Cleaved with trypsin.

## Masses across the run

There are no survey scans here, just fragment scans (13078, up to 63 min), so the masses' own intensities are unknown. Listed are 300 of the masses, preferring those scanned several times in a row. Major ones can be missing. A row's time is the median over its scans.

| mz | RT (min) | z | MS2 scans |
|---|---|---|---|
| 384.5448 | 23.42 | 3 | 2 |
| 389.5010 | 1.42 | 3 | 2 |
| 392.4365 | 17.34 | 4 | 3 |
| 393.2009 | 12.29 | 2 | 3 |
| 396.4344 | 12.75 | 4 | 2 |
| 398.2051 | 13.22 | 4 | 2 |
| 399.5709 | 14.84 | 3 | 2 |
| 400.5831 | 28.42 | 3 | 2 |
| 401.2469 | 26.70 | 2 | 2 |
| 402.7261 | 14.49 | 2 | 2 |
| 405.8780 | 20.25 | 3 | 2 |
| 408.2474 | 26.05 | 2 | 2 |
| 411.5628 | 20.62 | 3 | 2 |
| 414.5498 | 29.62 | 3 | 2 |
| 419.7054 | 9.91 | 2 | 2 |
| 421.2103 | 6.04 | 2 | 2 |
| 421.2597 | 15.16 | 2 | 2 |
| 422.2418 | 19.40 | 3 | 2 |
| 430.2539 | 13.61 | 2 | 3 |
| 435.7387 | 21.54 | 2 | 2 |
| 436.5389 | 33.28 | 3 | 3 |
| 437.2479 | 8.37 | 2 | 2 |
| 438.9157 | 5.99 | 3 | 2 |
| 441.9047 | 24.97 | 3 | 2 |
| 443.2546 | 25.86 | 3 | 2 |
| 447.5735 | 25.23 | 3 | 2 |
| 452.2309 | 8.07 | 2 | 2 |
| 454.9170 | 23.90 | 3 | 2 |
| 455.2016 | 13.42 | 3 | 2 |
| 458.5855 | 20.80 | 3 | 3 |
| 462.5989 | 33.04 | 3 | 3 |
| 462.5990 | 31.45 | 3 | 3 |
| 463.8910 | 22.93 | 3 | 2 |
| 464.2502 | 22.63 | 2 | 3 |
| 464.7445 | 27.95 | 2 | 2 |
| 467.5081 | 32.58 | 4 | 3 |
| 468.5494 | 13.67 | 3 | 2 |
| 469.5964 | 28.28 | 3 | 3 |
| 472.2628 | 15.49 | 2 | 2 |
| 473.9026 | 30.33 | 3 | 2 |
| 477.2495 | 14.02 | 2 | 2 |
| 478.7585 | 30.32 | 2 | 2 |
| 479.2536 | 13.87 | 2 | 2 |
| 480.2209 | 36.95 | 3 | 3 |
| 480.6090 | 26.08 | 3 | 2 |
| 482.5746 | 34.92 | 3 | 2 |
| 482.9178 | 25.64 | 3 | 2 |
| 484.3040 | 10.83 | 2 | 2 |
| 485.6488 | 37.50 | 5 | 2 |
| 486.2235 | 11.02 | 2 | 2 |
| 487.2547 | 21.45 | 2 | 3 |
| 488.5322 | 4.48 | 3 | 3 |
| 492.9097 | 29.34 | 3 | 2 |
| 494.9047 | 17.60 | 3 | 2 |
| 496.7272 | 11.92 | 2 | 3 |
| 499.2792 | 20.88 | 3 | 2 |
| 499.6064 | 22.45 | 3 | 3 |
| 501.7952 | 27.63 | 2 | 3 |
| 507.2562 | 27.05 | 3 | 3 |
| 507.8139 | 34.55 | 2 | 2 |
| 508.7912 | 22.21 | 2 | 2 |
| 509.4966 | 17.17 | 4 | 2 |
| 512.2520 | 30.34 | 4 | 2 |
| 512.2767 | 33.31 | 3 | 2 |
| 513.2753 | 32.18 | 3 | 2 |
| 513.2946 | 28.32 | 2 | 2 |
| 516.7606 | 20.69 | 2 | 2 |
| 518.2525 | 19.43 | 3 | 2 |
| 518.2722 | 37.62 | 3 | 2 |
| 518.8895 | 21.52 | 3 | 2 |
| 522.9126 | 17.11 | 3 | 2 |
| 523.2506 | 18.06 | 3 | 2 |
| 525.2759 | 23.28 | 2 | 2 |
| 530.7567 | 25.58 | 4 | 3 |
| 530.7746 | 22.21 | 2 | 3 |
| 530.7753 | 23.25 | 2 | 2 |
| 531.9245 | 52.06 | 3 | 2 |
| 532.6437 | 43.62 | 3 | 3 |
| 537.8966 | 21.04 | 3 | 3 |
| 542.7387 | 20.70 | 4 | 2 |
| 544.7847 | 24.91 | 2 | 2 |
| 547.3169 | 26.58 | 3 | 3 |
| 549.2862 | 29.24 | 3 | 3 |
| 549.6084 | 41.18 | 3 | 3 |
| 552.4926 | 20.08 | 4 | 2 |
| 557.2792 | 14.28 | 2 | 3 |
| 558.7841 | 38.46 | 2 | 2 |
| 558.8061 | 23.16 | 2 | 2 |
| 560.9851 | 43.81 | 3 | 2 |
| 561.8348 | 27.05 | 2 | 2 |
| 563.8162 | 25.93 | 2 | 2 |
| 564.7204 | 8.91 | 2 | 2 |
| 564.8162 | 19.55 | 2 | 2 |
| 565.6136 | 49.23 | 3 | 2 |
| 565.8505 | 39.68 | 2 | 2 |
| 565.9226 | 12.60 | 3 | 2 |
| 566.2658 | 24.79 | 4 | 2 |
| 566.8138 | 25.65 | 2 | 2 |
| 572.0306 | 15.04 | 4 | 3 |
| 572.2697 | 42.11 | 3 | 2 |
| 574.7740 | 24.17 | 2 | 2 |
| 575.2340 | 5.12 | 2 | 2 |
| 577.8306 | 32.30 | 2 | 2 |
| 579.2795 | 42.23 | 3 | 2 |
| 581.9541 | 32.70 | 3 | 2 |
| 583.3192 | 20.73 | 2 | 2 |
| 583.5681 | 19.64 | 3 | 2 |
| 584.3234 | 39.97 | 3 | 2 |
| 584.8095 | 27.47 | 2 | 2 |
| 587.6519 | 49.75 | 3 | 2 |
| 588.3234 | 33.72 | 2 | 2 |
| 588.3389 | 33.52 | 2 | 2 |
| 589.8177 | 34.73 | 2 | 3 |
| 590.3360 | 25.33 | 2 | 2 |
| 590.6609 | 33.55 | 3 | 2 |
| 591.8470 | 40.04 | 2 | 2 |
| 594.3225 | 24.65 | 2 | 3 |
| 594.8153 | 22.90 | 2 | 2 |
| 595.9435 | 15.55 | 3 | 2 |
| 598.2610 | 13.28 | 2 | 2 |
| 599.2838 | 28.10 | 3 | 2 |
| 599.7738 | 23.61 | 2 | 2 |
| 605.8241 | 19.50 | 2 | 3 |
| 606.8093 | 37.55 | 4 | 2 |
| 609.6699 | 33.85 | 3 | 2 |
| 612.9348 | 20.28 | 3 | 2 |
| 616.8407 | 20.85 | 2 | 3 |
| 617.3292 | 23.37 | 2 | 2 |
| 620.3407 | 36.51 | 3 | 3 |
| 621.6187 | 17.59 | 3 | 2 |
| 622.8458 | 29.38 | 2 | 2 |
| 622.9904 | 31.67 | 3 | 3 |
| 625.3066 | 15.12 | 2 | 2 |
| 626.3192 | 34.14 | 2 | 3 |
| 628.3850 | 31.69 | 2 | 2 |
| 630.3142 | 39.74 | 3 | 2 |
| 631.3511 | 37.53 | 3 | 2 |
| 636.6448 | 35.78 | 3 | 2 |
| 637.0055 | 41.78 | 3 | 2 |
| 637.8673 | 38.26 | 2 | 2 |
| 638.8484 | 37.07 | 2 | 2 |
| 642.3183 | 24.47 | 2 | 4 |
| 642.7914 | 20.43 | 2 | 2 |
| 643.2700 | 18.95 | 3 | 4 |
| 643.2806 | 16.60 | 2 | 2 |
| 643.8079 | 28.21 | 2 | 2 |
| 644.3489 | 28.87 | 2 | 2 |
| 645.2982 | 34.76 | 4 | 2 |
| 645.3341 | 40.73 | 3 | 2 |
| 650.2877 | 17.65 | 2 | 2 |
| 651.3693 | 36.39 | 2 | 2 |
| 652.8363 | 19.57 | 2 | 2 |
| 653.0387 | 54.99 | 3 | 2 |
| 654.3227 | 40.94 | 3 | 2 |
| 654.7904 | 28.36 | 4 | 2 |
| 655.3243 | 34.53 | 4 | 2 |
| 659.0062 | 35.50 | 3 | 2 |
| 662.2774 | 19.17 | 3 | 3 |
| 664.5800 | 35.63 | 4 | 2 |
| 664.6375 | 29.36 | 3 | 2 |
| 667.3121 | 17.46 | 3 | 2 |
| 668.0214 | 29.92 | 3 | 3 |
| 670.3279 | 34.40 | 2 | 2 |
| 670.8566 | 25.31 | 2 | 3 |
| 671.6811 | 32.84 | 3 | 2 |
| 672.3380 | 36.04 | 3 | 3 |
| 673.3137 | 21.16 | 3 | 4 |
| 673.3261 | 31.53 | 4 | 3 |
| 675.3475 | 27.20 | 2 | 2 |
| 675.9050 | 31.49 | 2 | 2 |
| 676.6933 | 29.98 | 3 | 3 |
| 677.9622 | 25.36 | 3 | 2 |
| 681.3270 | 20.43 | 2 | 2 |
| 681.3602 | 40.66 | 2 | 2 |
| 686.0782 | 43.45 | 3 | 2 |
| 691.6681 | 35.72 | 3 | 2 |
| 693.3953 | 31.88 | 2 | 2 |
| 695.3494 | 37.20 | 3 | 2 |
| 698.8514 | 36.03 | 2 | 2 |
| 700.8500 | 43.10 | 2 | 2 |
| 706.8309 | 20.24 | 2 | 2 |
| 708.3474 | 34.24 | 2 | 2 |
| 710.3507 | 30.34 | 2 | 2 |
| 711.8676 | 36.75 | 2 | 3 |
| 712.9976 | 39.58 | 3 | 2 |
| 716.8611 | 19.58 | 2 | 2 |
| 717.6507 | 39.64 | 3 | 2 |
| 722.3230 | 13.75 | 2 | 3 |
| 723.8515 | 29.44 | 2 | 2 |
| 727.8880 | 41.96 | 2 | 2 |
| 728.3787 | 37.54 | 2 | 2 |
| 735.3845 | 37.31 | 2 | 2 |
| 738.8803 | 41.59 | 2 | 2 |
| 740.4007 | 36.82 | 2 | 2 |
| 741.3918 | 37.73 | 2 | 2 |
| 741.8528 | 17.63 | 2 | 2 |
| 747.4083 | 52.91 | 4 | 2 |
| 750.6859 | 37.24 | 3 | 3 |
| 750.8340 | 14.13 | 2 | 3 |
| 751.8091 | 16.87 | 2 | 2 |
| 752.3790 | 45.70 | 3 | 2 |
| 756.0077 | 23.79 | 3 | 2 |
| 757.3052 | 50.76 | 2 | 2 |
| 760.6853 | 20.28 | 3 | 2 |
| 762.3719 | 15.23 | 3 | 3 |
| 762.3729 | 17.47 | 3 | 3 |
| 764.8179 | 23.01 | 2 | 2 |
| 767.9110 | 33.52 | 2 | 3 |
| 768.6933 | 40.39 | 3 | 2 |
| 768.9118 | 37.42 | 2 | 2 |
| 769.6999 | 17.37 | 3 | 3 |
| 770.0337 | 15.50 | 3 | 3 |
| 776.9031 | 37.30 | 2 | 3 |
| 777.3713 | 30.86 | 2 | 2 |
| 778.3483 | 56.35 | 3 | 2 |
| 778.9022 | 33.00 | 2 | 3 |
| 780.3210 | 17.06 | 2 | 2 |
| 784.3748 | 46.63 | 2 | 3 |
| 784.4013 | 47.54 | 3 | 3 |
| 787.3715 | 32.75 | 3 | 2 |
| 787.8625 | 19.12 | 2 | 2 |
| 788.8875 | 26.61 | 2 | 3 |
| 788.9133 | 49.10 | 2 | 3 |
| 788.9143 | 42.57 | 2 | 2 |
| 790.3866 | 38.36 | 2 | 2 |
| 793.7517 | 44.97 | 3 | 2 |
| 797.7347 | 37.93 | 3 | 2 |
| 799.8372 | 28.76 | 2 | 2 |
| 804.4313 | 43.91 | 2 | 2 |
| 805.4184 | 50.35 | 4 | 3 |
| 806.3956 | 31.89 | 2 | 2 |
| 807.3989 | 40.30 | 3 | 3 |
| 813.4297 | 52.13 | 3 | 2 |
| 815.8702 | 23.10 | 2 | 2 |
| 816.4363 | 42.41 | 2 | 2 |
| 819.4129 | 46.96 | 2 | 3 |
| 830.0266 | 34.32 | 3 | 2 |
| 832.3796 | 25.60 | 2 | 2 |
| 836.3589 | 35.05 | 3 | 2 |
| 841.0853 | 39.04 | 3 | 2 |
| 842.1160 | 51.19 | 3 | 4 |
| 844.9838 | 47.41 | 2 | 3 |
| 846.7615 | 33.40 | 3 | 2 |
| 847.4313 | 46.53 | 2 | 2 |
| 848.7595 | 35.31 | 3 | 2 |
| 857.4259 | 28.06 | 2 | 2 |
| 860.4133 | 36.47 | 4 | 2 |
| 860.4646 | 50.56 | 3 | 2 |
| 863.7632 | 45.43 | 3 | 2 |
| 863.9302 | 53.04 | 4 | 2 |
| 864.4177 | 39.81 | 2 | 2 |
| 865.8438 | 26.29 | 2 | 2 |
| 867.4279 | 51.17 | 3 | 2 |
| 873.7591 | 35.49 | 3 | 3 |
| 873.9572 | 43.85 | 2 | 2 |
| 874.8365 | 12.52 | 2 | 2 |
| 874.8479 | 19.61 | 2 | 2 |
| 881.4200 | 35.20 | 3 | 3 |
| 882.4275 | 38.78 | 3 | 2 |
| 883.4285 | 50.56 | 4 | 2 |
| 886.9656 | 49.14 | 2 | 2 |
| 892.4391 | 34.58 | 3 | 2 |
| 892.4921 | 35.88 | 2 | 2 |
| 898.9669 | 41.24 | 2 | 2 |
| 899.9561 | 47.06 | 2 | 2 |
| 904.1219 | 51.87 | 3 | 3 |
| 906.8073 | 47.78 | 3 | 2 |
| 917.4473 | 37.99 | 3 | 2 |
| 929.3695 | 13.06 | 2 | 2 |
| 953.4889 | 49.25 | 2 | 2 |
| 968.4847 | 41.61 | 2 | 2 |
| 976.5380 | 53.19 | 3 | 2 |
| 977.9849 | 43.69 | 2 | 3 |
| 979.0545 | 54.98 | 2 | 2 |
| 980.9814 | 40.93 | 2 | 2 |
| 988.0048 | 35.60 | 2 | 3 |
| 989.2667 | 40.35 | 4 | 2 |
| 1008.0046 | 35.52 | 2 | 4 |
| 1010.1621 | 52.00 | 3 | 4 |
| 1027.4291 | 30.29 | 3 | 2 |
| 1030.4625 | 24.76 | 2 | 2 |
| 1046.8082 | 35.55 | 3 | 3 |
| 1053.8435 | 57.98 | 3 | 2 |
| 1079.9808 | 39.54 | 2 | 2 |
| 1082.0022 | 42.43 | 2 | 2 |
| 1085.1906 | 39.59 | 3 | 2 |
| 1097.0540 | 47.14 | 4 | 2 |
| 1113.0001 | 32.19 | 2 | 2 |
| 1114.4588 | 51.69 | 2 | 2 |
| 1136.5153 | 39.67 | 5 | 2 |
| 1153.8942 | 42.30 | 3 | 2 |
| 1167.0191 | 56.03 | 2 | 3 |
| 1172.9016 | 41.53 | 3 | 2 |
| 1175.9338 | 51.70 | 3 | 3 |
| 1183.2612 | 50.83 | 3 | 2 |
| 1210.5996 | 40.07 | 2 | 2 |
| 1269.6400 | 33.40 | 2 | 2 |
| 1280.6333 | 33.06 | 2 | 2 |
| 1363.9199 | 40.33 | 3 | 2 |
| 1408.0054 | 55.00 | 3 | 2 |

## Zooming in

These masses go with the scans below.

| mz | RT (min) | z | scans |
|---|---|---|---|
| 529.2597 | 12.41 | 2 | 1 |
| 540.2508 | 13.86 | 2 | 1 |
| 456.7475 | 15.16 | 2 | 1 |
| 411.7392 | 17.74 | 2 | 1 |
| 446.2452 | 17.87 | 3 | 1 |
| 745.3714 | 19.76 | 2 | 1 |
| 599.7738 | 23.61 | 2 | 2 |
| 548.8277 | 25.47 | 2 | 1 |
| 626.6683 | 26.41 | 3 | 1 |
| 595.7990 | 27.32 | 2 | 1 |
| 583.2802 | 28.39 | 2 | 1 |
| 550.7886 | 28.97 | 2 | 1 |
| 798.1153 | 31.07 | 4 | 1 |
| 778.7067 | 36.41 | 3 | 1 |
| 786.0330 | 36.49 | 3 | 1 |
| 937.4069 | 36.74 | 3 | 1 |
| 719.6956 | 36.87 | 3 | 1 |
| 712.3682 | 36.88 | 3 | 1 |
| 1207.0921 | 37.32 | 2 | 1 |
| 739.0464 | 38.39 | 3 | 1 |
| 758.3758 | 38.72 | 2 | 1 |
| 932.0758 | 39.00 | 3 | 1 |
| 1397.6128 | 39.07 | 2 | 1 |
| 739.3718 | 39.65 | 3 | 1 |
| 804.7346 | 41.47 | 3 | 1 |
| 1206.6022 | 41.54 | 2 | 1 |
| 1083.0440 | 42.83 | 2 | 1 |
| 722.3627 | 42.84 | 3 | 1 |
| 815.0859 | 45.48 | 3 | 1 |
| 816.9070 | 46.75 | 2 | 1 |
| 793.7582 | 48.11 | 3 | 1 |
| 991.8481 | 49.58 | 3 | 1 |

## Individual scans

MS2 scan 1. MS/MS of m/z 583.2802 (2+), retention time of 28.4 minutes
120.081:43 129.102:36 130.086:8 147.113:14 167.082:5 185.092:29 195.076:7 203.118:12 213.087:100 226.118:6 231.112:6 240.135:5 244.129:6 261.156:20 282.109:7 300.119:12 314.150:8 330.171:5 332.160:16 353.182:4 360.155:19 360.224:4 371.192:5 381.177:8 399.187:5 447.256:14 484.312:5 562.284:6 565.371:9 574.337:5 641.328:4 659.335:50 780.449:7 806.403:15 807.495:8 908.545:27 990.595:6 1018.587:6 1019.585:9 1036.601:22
Interpreted peaks: 147.113 is y1, 261.156 is y2, 360.224 is y3, 447.256 is y4, 562.284 is y5, 659.335 is y6, 330.171 is y6^2, 806.403 is y7, 213.087 is b2, 360.155 is b3, 129.102 is y1-H2O, 130.086 is y1-NH3, 244.129 is y2-NH3, 641.328 is y6-H2O, 195.076 is b2-H2O, 185.092 is a2, 332.160 is a3, 282.109 is PDS-H2O internal, 300.119 is PDS internal, 399.187 is PDSV internal, 120.081 is imm(F)
Peptide: [Delta:H(2)C(2)]-EGFFPDSVNK (confidence 90%)

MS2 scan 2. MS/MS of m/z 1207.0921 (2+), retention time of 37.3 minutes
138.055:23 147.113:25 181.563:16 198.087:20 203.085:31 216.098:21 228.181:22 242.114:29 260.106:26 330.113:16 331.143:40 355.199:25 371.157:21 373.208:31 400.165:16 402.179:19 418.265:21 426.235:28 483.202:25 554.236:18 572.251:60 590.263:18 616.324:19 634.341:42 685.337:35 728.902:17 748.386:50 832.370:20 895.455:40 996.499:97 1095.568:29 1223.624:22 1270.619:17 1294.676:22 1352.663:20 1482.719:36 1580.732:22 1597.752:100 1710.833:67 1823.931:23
Interpreted peaks: 147.113 is y1, 418.265 is y4, 634.341 is y6, 748.386 is y7, 895.455 is y8, 996.499 is y9, 1095.568 is y10, 1223.624 is y11, 1294.676 is y12, 1482.719 is y14, 1597.752 is y15, 1710.833 is y16, 1823.931 is y17, 203.085 is b2, 331.143 is b3, 590.263 is b6, 616.324 is y6-H2O, 1580.732 is y15-NH3, 400.165 is b4-H2O, 572.251 is b6-H2O, 685.337 is b7-H2O, 198.087 is QS-H2O internal, 216.098 is QS internal, 260.106 is MQ internal, 373.208 is STAL internal
Peptide: AMQSTALIN[Deamidated]GMAQVTFNSETAVK (confidence 99%)

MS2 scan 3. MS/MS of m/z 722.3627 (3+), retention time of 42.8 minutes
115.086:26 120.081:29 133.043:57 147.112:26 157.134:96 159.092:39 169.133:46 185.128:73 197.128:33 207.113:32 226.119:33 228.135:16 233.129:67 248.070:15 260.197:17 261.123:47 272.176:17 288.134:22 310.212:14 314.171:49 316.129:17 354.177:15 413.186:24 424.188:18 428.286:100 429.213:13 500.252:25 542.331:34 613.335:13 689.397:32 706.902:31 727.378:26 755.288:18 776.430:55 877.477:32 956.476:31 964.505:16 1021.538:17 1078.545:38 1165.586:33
Interpreted peaks: 147.112 is y1, 260.197 is y2, 428.286 is y4, 542.331 is y5, 689.397 is y6, 776.430 is y7, 877.477 is y8, 964.505 is y9, 1021.538 is y10, 1078.545 is y11, 1165.586 is y12, 185.128 is b2, 314.171 is b3, 500.252 is b4, 613.335 is b5, 727.378 is b7, 157.134 is a2, 228.135 is LGG internal, 248.070 is C[Carbamidomethyl]S internal, 288.134 is EW-CO internal, 316.129 is EW internal, 429.213 is LEW internal, 120.081 is imm(F), 133.043 is imm(C(cam)), 159.092 is imm(W)
Peptide: ALEWLGGIC[Carbamidomethyl]SGGSTSFNPALK (confidence 99%)

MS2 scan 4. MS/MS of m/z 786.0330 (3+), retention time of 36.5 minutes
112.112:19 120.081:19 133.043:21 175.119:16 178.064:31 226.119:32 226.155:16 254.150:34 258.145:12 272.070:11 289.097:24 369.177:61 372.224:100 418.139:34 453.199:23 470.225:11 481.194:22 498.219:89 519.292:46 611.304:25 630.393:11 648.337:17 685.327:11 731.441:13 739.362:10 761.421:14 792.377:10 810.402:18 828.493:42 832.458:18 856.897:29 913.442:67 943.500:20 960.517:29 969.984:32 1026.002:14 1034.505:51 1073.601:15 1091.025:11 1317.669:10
Interpreted peaks: 175.119 is y1, 630.393 is y5, 731.441 is y6, 828.493 is y7, 792.377 is y14^2, 856.897 is y15^2, 913.442 is y16^2, 969.984 is y17^2, 1034.505 is y18^2, 289.097 is b2, 418.139 is b3, 272.070 is b2-NH3, 133.043 is a1
Peptide: C[Carbamidomethyl]QEILEVDC[Carbamidomethyl]SASNPTQTLLR with a sodium ion in place of a proton (+21.982 Da); the site is not settled (confidence 40%); something unlisted (confidence 60%)

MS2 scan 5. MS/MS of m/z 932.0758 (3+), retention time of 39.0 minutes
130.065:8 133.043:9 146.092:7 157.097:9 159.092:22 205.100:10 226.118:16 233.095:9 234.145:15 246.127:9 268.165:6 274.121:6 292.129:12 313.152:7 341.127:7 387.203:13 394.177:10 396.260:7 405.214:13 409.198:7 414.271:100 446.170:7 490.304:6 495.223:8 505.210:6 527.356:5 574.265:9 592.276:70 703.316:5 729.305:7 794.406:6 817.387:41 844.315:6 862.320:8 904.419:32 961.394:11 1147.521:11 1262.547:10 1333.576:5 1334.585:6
Interpreted peaks: 234.145 is y2, 394.177 is y3, 495.223 is y4, 592.276 is y5, 817.387 is y7, 409.198 is y7^2, 904.419 is y8, 1147.521 is y10, 574.265 is y10^2, 1262.547 is y11, 1333.576 is y12, 233.095 is b2, 862.320 is b8, 961.394 is b9, 844.315 is b8-H2O, 205.100 is a2, 226.118 is PQ internal, 246.127 is C[Carbamidomethyl]L-CO internal, 274.121 is C[Carbamidomethyl]L internal, 313.152 is SPQ internal, 446.170 is DGWS internal, 133.043 is imm(C(cam)), 159.092 is imm(W), 1334.585 is y12+i
Peptide: TMAGQDEEVVQC[Carbamidomethyl]LADGWSPQPTC[Carbamidomethyl]SK (confidence 99%)

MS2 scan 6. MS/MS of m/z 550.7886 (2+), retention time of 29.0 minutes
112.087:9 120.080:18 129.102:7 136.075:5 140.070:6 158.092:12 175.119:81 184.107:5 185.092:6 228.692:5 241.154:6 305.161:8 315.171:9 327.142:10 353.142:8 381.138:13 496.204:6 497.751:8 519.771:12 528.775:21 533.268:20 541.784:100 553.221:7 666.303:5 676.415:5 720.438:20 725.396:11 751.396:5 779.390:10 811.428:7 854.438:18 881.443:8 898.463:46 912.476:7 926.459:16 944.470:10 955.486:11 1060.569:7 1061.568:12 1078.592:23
Interpreted peaks: 175.119 is y1, 720.438 is y6, 381.138 is b3, 553.221 is b5, 666.303 is b6, 779.390 is b7, 926.459 is b8, 158.092 is y1-NH3, 305.161 is y2-NH3, 854.438 is y7-NH3, 955.486 is y8-NH3, 353.142 is a3, 751.396 is a7, 898.463 is a8, 541.784 is parent-H2O^2, 112.087 is imm(R-NH3), 120.080 is imm(F)
Peptide: QTEATLLFR with a sodium ion in place of a proton (+21.982 Da); the site is not settled (confidence 90%)

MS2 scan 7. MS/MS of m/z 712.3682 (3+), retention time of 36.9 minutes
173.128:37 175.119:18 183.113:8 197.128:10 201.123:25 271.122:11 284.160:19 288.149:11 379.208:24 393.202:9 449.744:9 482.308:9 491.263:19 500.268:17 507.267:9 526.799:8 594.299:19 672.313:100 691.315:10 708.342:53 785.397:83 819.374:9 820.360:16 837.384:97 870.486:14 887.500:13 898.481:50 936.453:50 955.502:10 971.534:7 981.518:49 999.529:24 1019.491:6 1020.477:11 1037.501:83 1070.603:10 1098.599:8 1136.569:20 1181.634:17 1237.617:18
Interpreted peaks: 175.119 is y1, 379.208 is y3, 507.267 is y4, 594.299 is y5, 708.342 is y6, 837.384 is y7, 936.453 is y8, 1037.501 is y9, 1136.569 is y10, 1237.617 is y11, 288.149 is b2, 672.313 is b6, 785.397 is b7, 393.202 is b7^2, 898.481 is b8, 449.744 is b8^2, 999.529 is b9, 500.268 is b9^2, 1098.599 is b10, 691.315 is y6-NH3, 819.374 is y7-H2O, 820.360 is y7-NH3, 1019.491 is y9-H2O, 1020.477 is y9-NH3, 271.122 is b2-NH3, 981.518 is b9-H2O, 491.263 is b9-H2O^2, 1181.634 is b11-H2O, 870.486 is a8, 971.534 is a9, 1070.603 is a10, 173.128 is TV-CO internal, 183.113 is TV-H2O internal, 201.123 is TV internal
Peptide: MRPATDILTVTVENSQGFR (confidence 99%)

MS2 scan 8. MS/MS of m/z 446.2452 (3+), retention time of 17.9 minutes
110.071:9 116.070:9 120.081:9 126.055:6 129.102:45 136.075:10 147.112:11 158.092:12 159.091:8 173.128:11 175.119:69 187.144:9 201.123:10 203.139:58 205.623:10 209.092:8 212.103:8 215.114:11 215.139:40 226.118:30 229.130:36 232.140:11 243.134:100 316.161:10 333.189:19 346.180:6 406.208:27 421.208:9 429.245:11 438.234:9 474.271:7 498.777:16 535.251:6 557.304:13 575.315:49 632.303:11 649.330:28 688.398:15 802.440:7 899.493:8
Interpreted peaks: 175.119 is y1, 232.140 is y2, 333.189 is y3, 575.315 is y5, 688.398 is y6, 802.440 is y7, 899.493 is y8, 498.777 is y9^2, 438.234 is b4, 649.330 is b6, 158.092 is y1-NH3, 215.114 is y2-NH3, 316.161 is y3-NH3, 429.245 is y4-NH3, 557.304 is y5-H2O, 226.118 is b2-H2O, 421.208 is b4-NH3, 632.303 is b6-NH3, 187.144 is LT-CO internal, 212.103 is PN internal, 215.139 is LT internal, 243.134 is IE internal, 406.208 is PPPN internal
Peptide: DKPPPNIELTGR (confidence 98%)

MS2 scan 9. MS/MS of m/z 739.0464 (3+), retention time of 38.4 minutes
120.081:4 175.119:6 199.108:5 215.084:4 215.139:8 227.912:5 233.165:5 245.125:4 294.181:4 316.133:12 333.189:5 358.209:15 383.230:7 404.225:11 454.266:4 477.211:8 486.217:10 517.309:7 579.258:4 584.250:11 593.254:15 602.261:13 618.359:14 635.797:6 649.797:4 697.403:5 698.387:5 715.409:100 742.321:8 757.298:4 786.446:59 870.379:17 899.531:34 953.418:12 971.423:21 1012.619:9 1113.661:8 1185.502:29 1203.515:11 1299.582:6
Interpreted peaks: 175.119 is y1, 333.189 is y3, 404.225 is y4, 517.309 is y5, 618.359 is y6, 715.409 is y7, 358.209 is y7^2, 786.446 is y8, 899.531 is y9, 1012.619 is y10, 1113.661 is y11, 742.321 is b7, 870.379 is b8, 971.423 is b9, 1203.515 is b11, 245.125 is y2-NH3, 697.403 is y7-H2O, 698.387 is y7-NH3, 953.418 is b9-H2O, 1185.502 is b11-H2O, 1299.582 is b12-NH3, 199.108 is PT internal, 215.139 is TL internal, 383.230 is LAPT internal, 454.266 is PTLAA internal
Peptide: LPQGC[Carbamidomethyl]GEQTMTLLAPTLAASR (confidence 98%)

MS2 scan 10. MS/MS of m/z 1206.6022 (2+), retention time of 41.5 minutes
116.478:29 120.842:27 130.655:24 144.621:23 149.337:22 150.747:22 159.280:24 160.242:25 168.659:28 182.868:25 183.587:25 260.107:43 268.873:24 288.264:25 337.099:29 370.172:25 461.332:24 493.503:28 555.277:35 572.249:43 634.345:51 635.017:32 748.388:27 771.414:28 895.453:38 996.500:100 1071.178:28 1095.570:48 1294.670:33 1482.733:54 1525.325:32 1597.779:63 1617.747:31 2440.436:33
Compared with scan 2, the neutral mass is about 0.98 Da lighter. Shared peaks include that scan's y6, y7, y8, y9, y10, y12 and y14.
Interpreted peaks: 634.345 is y6, 748.388 is y7, 895.453 is y8, 996.500 is y9, 1095.570 is y10, 1294.670 is y12, 1482.733 is y14, 572.249 is b6-H2O, 260.107 is GMA internal
Peptide: AMQSTALINGMAQVTFNSETAVK (confidence 90%)

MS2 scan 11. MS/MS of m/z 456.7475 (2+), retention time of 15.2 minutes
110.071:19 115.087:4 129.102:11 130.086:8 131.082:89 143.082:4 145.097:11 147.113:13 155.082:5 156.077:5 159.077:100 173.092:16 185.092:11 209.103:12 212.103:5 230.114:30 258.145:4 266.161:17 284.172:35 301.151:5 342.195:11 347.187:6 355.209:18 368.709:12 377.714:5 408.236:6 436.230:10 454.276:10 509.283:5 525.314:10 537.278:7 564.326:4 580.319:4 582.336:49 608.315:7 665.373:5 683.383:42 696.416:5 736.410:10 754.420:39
Interpreted peaks: 147.113 is y1, 284.172 is y2, 355.209 is y3, 454.276 is y4, 525.314 is y5, 582.336 is y6, 683.383 is y7, 342.195 is y7^2, 754.420 is y8, 377.714 is y8^2, 159.077 is b2, 230.114 is b3, 129.102 is y1-H2O, 130.086 is y1-NH3, 266.161 is y2-H2O, 665.373 is y7-H2O, 736.410 is y8-H2O, 368.709 is y8-H2O^2, 212.103 is b3-H2O, 131.082 is a2, 115.087 is AA-CO internal, 143.082 is AA internal, 145.097 is AT-CO internal, 155.082 is AT-H2O internal, 173.092 is AT internal, 209.103 is AH internal, 301.151 is AATG internal, 110.071 is imm(H)
Peptide: SAATGAVAHK (confidence 99%)

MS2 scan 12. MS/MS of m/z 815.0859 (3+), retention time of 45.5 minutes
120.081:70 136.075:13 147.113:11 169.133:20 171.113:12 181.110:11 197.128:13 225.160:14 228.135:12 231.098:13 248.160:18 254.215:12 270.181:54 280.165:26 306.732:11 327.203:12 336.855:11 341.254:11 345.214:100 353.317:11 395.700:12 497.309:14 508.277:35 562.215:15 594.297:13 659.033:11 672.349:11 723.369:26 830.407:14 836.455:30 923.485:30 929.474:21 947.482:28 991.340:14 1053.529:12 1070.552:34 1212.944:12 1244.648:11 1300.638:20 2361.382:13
Interpreted peaks: 147.113 is y1, 248.160 is y2, 345.214 is y3, 508.277 is y4, 723.369 is y6, 836.455 is y7, 923.485 is y8, 1070.552 is y9, 1300.638 is y11, 270.181 is b3, 497.309 is b5, 947.482 is b9, 1244.648 is b12, 327.203 is y3-H2O, 1053.529 is y9-NH3, 929.474 is b9-H2O, 169.133 is PV-CO internal, 171.113 is GL internal, 197.128 is PV internal, 228.135 is VQ internal, 231.098 is TE internal, 120.081 is imm(F), 136.075 is imm(Y)
Peptide: VGLVQFSDTPVTEFSLNTYPTK (confidence 99%)

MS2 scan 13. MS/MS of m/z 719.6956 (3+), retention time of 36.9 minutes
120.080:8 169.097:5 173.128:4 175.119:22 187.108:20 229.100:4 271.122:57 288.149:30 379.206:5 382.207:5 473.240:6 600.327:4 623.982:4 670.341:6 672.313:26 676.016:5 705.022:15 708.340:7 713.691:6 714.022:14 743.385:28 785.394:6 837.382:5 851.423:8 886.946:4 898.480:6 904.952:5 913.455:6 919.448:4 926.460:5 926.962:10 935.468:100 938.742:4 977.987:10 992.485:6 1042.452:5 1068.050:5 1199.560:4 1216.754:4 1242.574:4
Relative to scan 7, the neutral mass is about 21.98 Da heavier. The peaks in common include that scan's b2, b6, b7, b8, y1, y3 and y6.
Interpreted peaks: 175.119 is y1, 379.206 is y3, 708.340 is y6, 743.385 is y13^2, 851.423 is y15^2, 886.946 is y16^2, 935.468 is y17^2, 623.982 is y17^3, 676.016 is y18^3, 288.149 is b2, 672.313 is b6, 785.394 is b7, 898.480 is b8, 600.327 is b11^2, 1042.452 is y9-NH3, 1242.574 is y11-NH3, 926.460 is y17-H2O^2, 926.962 is y17-NH3^2, 271.122 is b2-NH3, 713.691 is parent-H2O^3, 714.022 is parent-NH3^3, 169.097 is PA internal, 120.080 is imm(F)
Peptide: MRPATDILTVTVENSQGFR + a sodium ion in place of a proton (+21.982 Da) (site open) (confidence 90%)

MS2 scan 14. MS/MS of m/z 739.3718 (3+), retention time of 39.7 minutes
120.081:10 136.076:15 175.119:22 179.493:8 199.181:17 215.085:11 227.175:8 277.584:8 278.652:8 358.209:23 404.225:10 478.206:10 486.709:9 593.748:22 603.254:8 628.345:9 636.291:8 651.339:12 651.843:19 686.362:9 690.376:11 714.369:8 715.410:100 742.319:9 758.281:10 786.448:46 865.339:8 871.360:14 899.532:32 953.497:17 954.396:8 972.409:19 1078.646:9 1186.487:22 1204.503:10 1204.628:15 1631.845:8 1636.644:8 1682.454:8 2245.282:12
Relative to scan 9, the neutral mass is about 0.98 Da heavier. Recurring here: that scan's b7, y1, y4, y7, y7^2, y8 and y9. Shifted by that mass: scan 9's b8 to 871.360, b9 to 972.409, b11 to 1204.503.
Interpreted peaks: 175.119 is y1, 404.225 is y4, 715.410 is y7, 358.209 is y7^2, 786.448 is y8, 899.532 is y9, 742.319 is b7, 871.360 is b8, 972.409 is b9, 1204.503 is b11, 954.396 is b9-H2O, 1186.487 is b11-H2O, 199.181 is LL-CO internal, 227.175 is LL internal
Peptide: LPQGC[Carbamidomethyl]GEQ[Deamidated]TMTLLAPTLAASR (confidence 80%); LPQ[Deamidated]GC[Carbamidomethyl]GEQTMTLLAPTLAASR (confidence 5%)
Positional isomers that this scan does not fully resolve.

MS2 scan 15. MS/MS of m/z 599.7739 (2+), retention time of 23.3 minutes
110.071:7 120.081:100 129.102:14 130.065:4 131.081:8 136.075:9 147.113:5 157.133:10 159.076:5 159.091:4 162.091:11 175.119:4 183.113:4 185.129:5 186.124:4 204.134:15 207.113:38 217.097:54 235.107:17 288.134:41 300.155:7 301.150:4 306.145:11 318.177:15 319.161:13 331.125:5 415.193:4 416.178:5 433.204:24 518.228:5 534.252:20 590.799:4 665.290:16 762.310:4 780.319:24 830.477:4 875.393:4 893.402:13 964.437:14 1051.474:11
Interpreted peaks: 147.113 is y1, 204.134 is y2, 319.161 is y3, 433.204 is y4, 780.319 is y7, 893.402 is y8, 964.437 is y9, 1051.474 is y10, 235.107 is b2, 306.145 is b3, 534.252 is b5, 665.290 is b6, 129.102 is y1-H2O, 186.124 is y2-H2O, 301.150 is y3-H2O, 415.193 is y4-H2O, 416.178 is y4-NH3, 762.310 is y7-H2O, 875.393 is y8-H2O, 217.097 is b2-H2O, 288.134 is b3-H2O, 207.113 is a2, 131.081 is SA-CO internal, 157.133 is AL-CO internal, 159.076 is SA internal, 185.129 is AL internal, 300.155 is ALD internal, 331.125 is TNN[Deamidated] internal, 120.081 is imm(F)
Peptide: FSALDMTNN[Deamidated]GK (confidence 65%); FSALDMTN[Deamidated]NGK (confidence 30%)
Positional isomers that this scan does not fully resolve.

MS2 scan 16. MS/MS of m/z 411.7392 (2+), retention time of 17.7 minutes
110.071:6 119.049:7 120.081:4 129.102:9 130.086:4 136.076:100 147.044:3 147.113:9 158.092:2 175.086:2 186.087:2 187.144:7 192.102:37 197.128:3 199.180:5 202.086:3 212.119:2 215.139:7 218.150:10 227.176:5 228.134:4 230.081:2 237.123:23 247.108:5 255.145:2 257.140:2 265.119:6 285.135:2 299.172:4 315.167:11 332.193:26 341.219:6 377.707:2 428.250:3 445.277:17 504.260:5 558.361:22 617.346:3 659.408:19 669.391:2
Interpreted peaks: 147.113 is y1, 218.150 is y2, 332.193 is y3, 445.277 is y4, 558.361 is y5, 659.408 is y6, 265.119 is b2, 129.102 is y1-H2O, 130.086 is y1-NH3, 315.167 is y3-NH3, 428.250 is y4-NH3, 247.108 is b2-H2O, 237.123 is a2, 158.092 is NA-CO internal, 186.087 is NA internal, 187.144 is TL-CO internal, 197.128 is TL-H2O internal, 199.180 is LI-CO internal, 215.139 is TL internal, 227.176 is LI internal, 228.134 is IN internal, 299.172 is INA internal, 341.219 is LIN internal, 136.076 is imm(Y)
Peptide: YTLINAK (confidence 99%)

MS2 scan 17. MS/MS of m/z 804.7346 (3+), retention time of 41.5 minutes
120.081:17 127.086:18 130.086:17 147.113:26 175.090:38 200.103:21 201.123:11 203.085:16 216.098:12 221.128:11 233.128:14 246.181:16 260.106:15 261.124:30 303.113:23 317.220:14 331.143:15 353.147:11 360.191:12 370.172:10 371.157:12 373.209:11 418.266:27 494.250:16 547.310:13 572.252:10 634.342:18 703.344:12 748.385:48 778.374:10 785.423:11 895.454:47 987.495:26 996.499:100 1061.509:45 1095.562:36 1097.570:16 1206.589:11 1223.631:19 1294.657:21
Same neutral mass as scan 10, at another charge and at about the same time. Shared peaks include that scan's y6, y7, y8, y9, y10 and y12.
Interpreted peaks: 147.113 is y1, 246.181 is y2, 317.220 is y3, 418.266 is y4, 547.310 is y5, 634.342 is y6, 748.385 is y7, 895.454 is y8, 996.499 is y9, 1095.562 is y10, 1223.631 is y11, 1294.657 is y12, 203.085 is b2, 331.143 is b3, 703.344 is b7, 987.495 is b10, 130.086 is y1-NH3, 201.123 is y4-NH3^2, 1206.589 is y11-NH3, 572.252 is b6-H2O, 175.090 is a2, 200.103 is AQ internal, 216.098 is QS internal, 260.106 is MQ internal, 303.113 is NGM internal, 373.209 is STAL internal, 120.081 is imm(F)
Peptide: AMQSTALINGMAQVTFNSETAVK (confidence 99%)

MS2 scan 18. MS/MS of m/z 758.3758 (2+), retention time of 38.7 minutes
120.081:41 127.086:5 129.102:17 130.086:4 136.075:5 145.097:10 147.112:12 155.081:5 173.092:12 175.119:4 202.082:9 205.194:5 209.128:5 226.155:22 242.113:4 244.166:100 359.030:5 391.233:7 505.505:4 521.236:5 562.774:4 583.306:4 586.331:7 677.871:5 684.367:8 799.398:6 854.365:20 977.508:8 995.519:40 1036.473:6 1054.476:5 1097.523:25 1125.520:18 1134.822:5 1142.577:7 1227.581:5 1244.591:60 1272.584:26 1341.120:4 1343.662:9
Interpreted peaks: 147.112 is y1, 244.166 is y2, 391.233 is y3, 799.398 is y7, 995.519 is y9, 1142.577 is y10, 1343.662 is y12, 173.092 is b2, 521.236 is b5, 854.365 is b8, 1054.476 is b10, 1125.520 is b11, 1272.584 is b12, 129.102 is y1-H2O, 130.086 is y1-NH3, 226.155 is y2-H2O, 977.508 is y9-H2O, 155.081 is b2-H2O, 242.113 is b3-H2O, 1036.473 is b10-H2O, 145.097 is a2, 1097.523 is a11, 1244.591 is a12, 202.082 is SN internal, 120.081 is imm(F)
Peptide: ATSNFPVDLSAFPK with a sodium ion in place of a proton (+21.982 Da); the site is not settled (confidence 90%)

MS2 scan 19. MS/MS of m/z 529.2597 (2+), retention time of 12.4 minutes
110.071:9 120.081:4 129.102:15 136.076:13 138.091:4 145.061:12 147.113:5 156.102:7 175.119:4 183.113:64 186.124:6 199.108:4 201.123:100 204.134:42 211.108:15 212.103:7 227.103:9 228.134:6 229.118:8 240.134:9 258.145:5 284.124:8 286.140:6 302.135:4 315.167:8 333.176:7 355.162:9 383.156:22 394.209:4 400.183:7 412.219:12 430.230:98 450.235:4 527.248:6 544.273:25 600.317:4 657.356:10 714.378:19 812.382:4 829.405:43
Interpreted peaks: 147.113 is y1, 204.134 is y2, 333.176 is y3, 430.230 is y4, 544.273 is y5, 657.356 is y6, 714.378 is y7, 829.405 is y8, 229.118 is b2, 129.102 is y1-H2O, 186.124 is y2-H2O, 315.167 is y3-H2O, 412.219 is y4-H2O, 527.248 is y5-NH3, 812.382 is y8-NH3, 211.108 is b2-H2O, 383.156 is b4-H2O, 201.123 is a2, 199.108 is PE-CO internal, 212.103 is NP internal, 227.103 is PE internal, 228.134 is LN internal, 284.124 is PEG internal, 286.140 is DGL internal, 400.183 is DGLN internal
Peptide: EVDGLNPEGK (confidence 99%)

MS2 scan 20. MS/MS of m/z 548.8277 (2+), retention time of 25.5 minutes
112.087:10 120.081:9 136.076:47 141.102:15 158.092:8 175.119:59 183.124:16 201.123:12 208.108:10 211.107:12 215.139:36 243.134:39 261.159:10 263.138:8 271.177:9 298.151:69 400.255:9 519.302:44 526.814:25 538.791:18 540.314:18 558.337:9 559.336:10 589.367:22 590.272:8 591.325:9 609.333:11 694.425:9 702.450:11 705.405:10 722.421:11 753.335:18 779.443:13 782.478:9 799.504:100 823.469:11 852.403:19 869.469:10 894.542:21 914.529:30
Interpreted peaks: 175.119 is y1, 589.367 is y5, 702.450 is y6, 799.504 is y7, 400.255 is y7^2, 914.529 is y8, 183.124 is b1, 298.151 is b2, 609.333 is b5, 722.421 is b6, 823.469 is b7, 158.092 is y1-NH3, 782.478 is y7-NH3, 591.325 is b5-H2O, 694.425 is a6, 540.314 is parent-NH3^2, 201.123 is TV internal, 215.139 is LT internal, 112.087 is imm(R-NH3)
Peptide: [Delta:H(2)C(2)]-RDPLTITVR (confidence 85%); something unlisted (confidence 15%)

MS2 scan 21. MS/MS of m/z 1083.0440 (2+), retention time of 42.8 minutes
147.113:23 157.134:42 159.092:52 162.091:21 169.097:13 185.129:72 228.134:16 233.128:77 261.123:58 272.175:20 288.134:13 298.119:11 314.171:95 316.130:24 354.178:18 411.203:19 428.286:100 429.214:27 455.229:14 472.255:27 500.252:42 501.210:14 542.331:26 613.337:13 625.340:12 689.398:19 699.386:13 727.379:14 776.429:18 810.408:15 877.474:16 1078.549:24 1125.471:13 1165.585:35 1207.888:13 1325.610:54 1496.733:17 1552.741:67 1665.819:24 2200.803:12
The same neutral mass as scan 3, in a different charge state and at about the same time. Recurring here: scan 3's y1, y4, y5, y6, y7, y8, y11 and y12.
Interpreted peaks: 147.113 is y1, 428.286 is y4, 542.331 is y5, 689.398 is y6, 776.429 is y7, 877.474 is y8, 1078.549 is y11, 1165.585 is y12, 1325.610 is y13, 1552.741 is y16, 1665.819 is y17, 185.129 is b2, 314.171 is b3, 500.252 is b4, 613.337 is b5, 727.379 is b7, 157.134 is a2, 472.255 is a4, 699.386 is a7, 169.097 is PA internal, 228.134 is LGG internal, 288.134 is EW-CO internal, 298.119 is EW-H2O internal, 316.130 is EW internal, 411.203 is LEW-H2O internal, 429.214 is LEW internal, 159.092 is imm(W)
Peptide: ALEWLGGIC[Carbamidomethyl]SGGSTSFNPALK (confidence 90%)

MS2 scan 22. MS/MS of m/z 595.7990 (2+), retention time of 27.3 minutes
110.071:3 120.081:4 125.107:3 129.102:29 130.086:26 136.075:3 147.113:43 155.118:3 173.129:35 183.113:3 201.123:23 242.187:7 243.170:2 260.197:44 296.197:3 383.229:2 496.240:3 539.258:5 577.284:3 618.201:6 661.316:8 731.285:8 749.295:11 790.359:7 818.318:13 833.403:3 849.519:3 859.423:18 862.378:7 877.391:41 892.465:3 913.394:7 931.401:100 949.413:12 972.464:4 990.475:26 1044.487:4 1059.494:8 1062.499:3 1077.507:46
Interpreted peaks: 147.113 is y1, 260.197 is y2, 790.359 is y6, 877.391 is y7, 990.475 is y8, 1077.507 is y9, 539.258 is y9^2, 201.123 is b2, 931.401 is b8, 1044.487 is b9, 129.102 is y1-H2O, 130.086 is y1-NH3, 242.187 is y2-H2O, 243.170 is y2-NH3, 972.464 is y8-H2O, 1059.494 is y9-H2O, 183.113 is b2-H2O, 296.197 is b3-H2O, 383.229 is b4-H2O, 913.394 is b8-H2O, 173.129 is a2, 136.075 is imm(Y)
Peptide: LSISETYDLK and a sodium ion in place of a proton (+21.982 Da), position not fixed by the fragments (confidence 90%)

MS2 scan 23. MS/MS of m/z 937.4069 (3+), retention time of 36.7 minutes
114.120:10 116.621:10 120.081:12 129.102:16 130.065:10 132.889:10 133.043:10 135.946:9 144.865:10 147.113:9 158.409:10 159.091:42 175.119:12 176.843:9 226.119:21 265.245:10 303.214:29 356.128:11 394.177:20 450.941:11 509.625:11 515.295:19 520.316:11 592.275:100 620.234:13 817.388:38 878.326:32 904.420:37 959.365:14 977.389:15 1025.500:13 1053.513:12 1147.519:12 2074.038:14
Relative to scan 5, the neutral mass is about 15.99 Da heavier. Shared peaks include that scan's y3, y5, y7, y8 and y10. Shifted by that mass: that scan's b8 to 878.326, b9 to 977.389.
Interpreted peaks: 147.113 is y1, 394.177 is y3, 592.275 is y5, 817.388 is y7, 904.420 is y8, 1147.519 is y10, 620.234 is b6, 878.326 is b8, 977.389 is b9, 129.102 is y1-H2O, 226.119 is PQ internal, 133.043 is imm(C(cam)), 159.091 is imm(W)
Peptide: TM[Oxidation]AGQDEEVVQC[Carbamidomethyl]LADGWSPQPTC[Carbamidomethyl]SK (confidence 90%)

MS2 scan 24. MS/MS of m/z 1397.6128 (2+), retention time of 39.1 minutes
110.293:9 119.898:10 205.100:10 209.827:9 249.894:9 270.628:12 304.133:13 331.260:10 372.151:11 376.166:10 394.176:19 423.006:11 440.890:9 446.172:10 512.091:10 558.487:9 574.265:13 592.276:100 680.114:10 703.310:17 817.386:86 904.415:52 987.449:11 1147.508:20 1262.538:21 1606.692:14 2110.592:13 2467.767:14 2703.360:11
The same neutral mass as scan 5, in a different charge state and at about the same time. The peaks in common include that scan's y3, y5, y7, y8, y10 and y11.
Interpreted peaks: 394.176 is y3, 592.276 is y5, 817.386 is y7, 904.415 is y8, 1147.508 is y10, 1262.538 is y11, 1606.692 is y14, 304.133 is b3, 376.166 is y3-H2O, 574.265 is y5-H2O, 703.310 is y6-NH3, 205.100 is a2, 372.151 is AGQD internal, 446.172 is PTC[Carbamidomethyl]S internal
Peptide: TMAGQDEEVVQC[Carbamidomethyl]LADGWSPQPTC[Carbamidomethyl]SK (confidence 90%)

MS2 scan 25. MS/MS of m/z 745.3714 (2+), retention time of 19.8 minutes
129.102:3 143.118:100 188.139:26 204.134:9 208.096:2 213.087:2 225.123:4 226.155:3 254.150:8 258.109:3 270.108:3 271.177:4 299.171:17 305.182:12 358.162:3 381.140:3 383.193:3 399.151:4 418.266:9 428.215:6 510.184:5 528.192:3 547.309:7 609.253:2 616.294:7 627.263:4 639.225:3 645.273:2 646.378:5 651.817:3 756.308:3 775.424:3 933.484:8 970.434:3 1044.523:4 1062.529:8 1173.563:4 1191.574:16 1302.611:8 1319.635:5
Interpreted peaks: 204.134 is y2, 305.182 is y3, 418.266 is y4, 547.309 is y5, 646.378 is y6, 775.424 is y7, 933.484 is y9, 1062.529 is y10, 1191.574 is y11, 1319.635 is y12, 299.171 is b2, 428.215 is b3, 129.102 is y1-H2O, 1044.523 is y10-H2O, 1173.563 is y11-H2O, 1302.611 is y12-NH3, 143.118 is a1, 271.177 is a2, 258.109 is QE internal, 358.162 is EVE internal
Peptide: [Carbamidomethyl]-IQEEGTEVELTGK (confidence 85%); something unlisted (confidence 15%)

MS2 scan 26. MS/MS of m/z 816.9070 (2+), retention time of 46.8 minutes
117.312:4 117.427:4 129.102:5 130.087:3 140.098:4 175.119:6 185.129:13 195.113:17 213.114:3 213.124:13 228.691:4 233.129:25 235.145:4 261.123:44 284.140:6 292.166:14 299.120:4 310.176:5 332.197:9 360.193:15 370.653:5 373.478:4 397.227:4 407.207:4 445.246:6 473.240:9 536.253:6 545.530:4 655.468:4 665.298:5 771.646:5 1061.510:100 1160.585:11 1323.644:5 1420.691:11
Interpreted peaks: 175.119 is y1, 407.207 is y3, 536.253 is y4, 665.298 is y5, 1061.510 is y8, 1160.585 is y9, 1323.644 is y10, 1420.691 is y11, 213.124 is b2, 310.176 is b3, 473.240 is b4, 195.113 is b2-H2O, 292.166 is b3-H2O, 185.129 is a2, 445.246 is a4, 233.129 is PY-CO internal, 261.123 is PY internal, 284.140 is PW internal, 360.193 is PYV internal, 397.227 is PWI internal
Peptide: [Delta:H(2)C(2)]-VSPYVPWIEETMR (confidence 90%)

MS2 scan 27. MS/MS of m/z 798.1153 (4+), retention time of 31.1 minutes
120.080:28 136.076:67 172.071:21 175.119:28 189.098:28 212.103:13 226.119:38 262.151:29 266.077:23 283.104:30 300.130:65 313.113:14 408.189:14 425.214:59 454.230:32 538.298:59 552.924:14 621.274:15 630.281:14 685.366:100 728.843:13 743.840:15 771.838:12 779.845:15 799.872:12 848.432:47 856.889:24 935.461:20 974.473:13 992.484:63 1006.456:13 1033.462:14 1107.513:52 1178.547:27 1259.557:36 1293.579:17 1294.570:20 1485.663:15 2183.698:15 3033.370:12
Interpreted peaks: 175.119 is y1, 262.151 is y2, 425.214 is y3, 538.298 is y4, 685.366 is y5, 848.432 is y6, 935.461 is y7, 992.484 is y8, 1107.513 is y9, 1178.547 is y10, 1293.579 is y11, 172.071 is b2, 300.130 is b3, 779.845 is b14^2, 1006.456 is b18^2, 408.189 is y3-NH3, 974.473 is y8-H2O, 283.104 is b3-NH3, 1033.462 is b19-NH3^2, 226.119 is QP internal, 454.230 is PQLD internal, 120.080 is imm(F), 136.076 is imm(Y)
Peptide: NGQPESEDKYHTTAPQLDADGSYFLYSR (confidence 99%)

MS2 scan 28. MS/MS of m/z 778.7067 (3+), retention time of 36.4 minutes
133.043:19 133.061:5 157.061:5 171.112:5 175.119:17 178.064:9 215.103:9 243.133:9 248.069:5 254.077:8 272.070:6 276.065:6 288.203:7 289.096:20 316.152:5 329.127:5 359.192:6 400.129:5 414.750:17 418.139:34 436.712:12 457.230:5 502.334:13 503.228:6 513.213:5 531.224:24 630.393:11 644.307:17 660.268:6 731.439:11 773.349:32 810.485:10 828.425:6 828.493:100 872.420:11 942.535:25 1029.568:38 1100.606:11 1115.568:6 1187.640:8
Interpreted peaks: 175.119 is y1, 288.203 is y2, 502.334 is y4, 630.393 is y5, 731.439 is y6, 828.493 is y7, 414.750 is y7^2, 942.535 is y8, 1029.568 is y9, 1100.606 is y10, 1187.640 is y11, 289.096 is b2, 418.139 is b3, 531.224 is b4, 644.307 is b5, 773.349 is b6, 872.420 is b7, 810.485 is y7-H2O, 272.070 is b2-NH3, 400.129 is b3-H2O, 513.213 is b4-H2O, 133.043 is a1, 503.228 is a4, 215.103 is VD internal, 243.133 is EI internal, 248.069 is C[Carbamidomethyl]S internal, 276.065 is DC[Carbamidomethyl] internal, 457.230 is LEVD internal
Peptide: C[Carbamidomethyl]QEILEVDC[Carbamidomethyl]SASNPTQTLLR (confidence 99%)

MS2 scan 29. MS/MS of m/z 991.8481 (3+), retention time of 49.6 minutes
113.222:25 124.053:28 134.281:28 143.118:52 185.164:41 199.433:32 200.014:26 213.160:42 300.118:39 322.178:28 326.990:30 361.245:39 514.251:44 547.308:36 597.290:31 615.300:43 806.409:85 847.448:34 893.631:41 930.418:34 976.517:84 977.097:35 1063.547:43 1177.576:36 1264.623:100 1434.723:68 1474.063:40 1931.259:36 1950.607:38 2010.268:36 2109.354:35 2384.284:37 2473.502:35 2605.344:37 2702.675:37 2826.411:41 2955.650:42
Interpreted peaks: 361.245 is y3, 547.308 is y5, 806.409 is y7, 976.517 is y9, 1063.547 is y10, 1177.576 is y11, 1264.623 is y12, 1434.723 is y14, 213.160 is b2, 185.164 is a2, 300.118 is PDS internal, 514.251 is PDSLT internal, 615.300 is PDSLTT internal
Peptide: VLPDSLTTWEIQGVGISNSGIC[Carbamidomethyl]VADTLK (confidence 90%)

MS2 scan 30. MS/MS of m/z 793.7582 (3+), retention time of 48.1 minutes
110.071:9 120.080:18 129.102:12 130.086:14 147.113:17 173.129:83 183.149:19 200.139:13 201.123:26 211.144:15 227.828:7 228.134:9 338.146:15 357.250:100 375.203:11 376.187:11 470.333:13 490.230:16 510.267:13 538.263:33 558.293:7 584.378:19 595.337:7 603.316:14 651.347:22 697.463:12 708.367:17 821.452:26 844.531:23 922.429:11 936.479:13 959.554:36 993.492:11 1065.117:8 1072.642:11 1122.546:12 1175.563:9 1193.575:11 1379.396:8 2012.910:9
Interpreted peaks: 147.113 is y1, 357.250 is y3, 470.333 is y4, 584.378 is y5, 697.463 is y6, 844.531 is y7, 959.554 is y8, 1072.642 is y9, 201.123 is b2, 538.263 is b5, 651.347 is b6, 708.367 is b7, 821.452 is b8, 936.479 is b9, 993.492 is b10, 1122.546 is b11, 1193.575 is b12, 129.102 is y1-H2O, 130.086 is y1-NH3, 1175.563 is b12-H2O, 173.129 is a2, 510.267 is a5, 183.149 is IP-CO internal, 200.139 is NL-CO internal, 211.144 is IP internal, 228.134 is NL internal, 338.146 is EAH internal, 375.203 is FLN internal, 376.187 is LDF internal, 490.230 is NLDF internal, 110.071 is imm(H), 120.080 is imm(F)
Peptide: SIEAHIGIN[Deamidated]GEANLDFLNIPLK (confidence 99%)

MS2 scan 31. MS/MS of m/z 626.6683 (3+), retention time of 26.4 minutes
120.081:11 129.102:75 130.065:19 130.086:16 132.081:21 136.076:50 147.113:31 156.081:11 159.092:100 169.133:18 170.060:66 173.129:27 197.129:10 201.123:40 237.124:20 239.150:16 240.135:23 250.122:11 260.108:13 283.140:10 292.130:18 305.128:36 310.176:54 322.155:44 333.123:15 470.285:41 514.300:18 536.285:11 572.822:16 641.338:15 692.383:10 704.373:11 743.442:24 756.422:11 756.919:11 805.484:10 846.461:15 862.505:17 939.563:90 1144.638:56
Interpreted peaks: 147.113 is y1, 310.176 is y2, 805.484 is y7, 862.505 is y8, 1144.638 is y11, 572.822 is y11^2, 846.461 is y15^2, 129.102 is y1-H2O, 130.086 is y1-NH3, 692.383 is y13-NH3^2, 756.422 is y14-NH3^2, 322.155 is a2, 283.140 is PGQ internal, 536.285 is PGQGPV internal, 136.076 is imm(Y), 159.092 is imm(W), 756.919 is y14-NH3^2+i
Peptide: WYQQKPGQGPVSVIYK (confidence 90%)

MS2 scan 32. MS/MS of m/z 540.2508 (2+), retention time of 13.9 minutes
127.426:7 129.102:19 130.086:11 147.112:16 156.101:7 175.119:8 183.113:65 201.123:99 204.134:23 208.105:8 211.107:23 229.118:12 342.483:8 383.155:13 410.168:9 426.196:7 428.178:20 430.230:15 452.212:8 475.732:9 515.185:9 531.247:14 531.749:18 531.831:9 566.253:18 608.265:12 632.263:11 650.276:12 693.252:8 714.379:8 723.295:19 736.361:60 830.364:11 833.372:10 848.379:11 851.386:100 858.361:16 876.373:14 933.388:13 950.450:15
Compared with scan 19, this peptide measures about 21.98 Da heavier. Recurring here: that scan's b2, y1 and y2. Shifted by that mass: that scan's y4 to 452.212, y5 to 566.253, y7 to 736.361, y8 to 851.386.
Interpreted peaks: 147.112 is y1, 204.134 is y2, 452.212 is y4, 566.253 is y5, 736.361 is y7, 851.386 is y8, 426.196 is y8^2, 950.450 is y9, 475.732 is y9^2, 229.118 is b2, 876.373 is b8, 933.388 is b9, 129.102 is y1-H2O, 130.086 is y1-NH3, 833.372 is y8-H2O, 211.107 is b2-H2O, 383.155 is b4-H2O, 858.361 is b8-H2O, 201.123 is a2, 848.379 is a8, 531.247 is parent-H2O^2, 531.749 is parent-H2O^2+i
Peptide: EVDGLNPEGK + a sodium ion in place of a proton (+21.982 Da) (site open) (confidence 90%)

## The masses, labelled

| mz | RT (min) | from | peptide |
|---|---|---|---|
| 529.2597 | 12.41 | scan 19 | EVDGLNPEGK |
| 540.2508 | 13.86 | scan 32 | EVDGLNPEGK, carrying a sodium ion in place of a proton (+21.982 Da) at an undetermined site |
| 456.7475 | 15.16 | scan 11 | SAATGAVAHK |
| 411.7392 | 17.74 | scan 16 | YTLINAK |
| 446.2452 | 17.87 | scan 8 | DKPPPNIELTGR |
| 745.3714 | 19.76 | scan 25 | [Carbamidomethyl]-IQEEGTEVELTGK |
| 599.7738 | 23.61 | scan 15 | FSALDMTNN[Deamidated]GK (site uncertain) |
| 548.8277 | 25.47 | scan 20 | [Delta:H(2)C(2)]-RDPLTITVR |
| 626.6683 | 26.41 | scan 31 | WYQQKPGQGPVSVIYK |
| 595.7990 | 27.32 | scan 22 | LSISETYDLK + a sodium ion in place of a proton (+21.982 Da) (site open) |
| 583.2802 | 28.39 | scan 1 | [Delta:H(2)C(2)]-EGFFPDSVNK |
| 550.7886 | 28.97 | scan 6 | QTEATLLFR with a sodium ion in place of a proton (+21.982 Da); the site is not settled |
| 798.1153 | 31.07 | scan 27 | NGQPESEDKYHTTAPQLDADGSYFLYSR |
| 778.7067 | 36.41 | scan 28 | C[Carbamidomethyl]QEILEVDC[Carbamidomethyl]SASNPTQTLLR |
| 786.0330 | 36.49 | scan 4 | C[Carbamidomethyl]QEILEVDC[Carbamidomethyl]SASNPTQTLLR, carrying a sodium ion in place of a proton (+21.982 Da) at an undetermined site (only a guess) |
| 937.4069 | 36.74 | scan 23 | TM[Oxidation]AGQDEEVVQC[Carbamidomethyl]LADGWSPQPTC[Carbamidomethyl]SK |
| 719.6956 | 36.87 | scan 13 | MRPATDILTVTVENSQGFR, carrying a sodium ion in place of a proton (+21.982 Da) at an undetermined site |
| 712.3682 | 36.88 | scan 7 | MRPATDILTVTVENSQGFR |
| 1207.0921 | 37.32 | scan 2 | AMQSTALIN[Deamidated]GMAQVTFNSETAVK |
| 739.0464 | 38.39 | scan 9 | LPQGC[Carbamidomethyl]GEQTMTLLAPTLAASR |
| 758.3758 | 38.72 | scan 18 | ATSNFPVDLSAFPK and a sodium ion in place of a proton (+21.982 Da), position not fixed by the fragments |
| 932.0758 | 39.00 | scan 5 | TMAGQDEEVVQC[Carbamidomethyl]LADGWSPQPTC[Carbamidomethyl]SK |
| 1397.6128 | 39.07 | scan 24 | TMAGQDEEVVQC[Carbamidomethyl]LADGWSPQPTC[Carbamidomethyl]SK |
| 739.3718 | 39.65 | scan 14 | LPQGC[Carbamidomethyl]GEQ[Deamidated]TMTLLAPTLAASR (site uncertain) |
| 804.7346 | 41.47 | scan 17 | AMQSTALINGMAQVTFNSETAVK |
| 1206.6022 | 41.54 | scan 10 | AMQSTALINGMAQVTFNSETAVK |
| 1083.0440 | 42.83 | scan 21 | ALEWLGGIC[Carbamidomethyl]SGGSTSFNPALK |
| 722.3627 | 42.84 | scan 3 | ALEWLGGIC[Carbamidomethyl]SGGSTSFNPALK |
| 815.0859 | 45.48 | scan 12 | VGLVQFSDTPVTEFSLNTYPTK |
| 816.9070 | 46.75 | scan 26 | [Delta:H(2)C(2)]-VSPYVPWIEETMR |
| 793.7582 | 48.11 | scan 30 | SIEAHIGIN[Deamidated]GEANLDFLNIPLK |
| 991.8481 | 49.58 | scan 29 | VLPDSLTTWEIQGVGISNSGIC[Carbamidomethyl]VADTLK |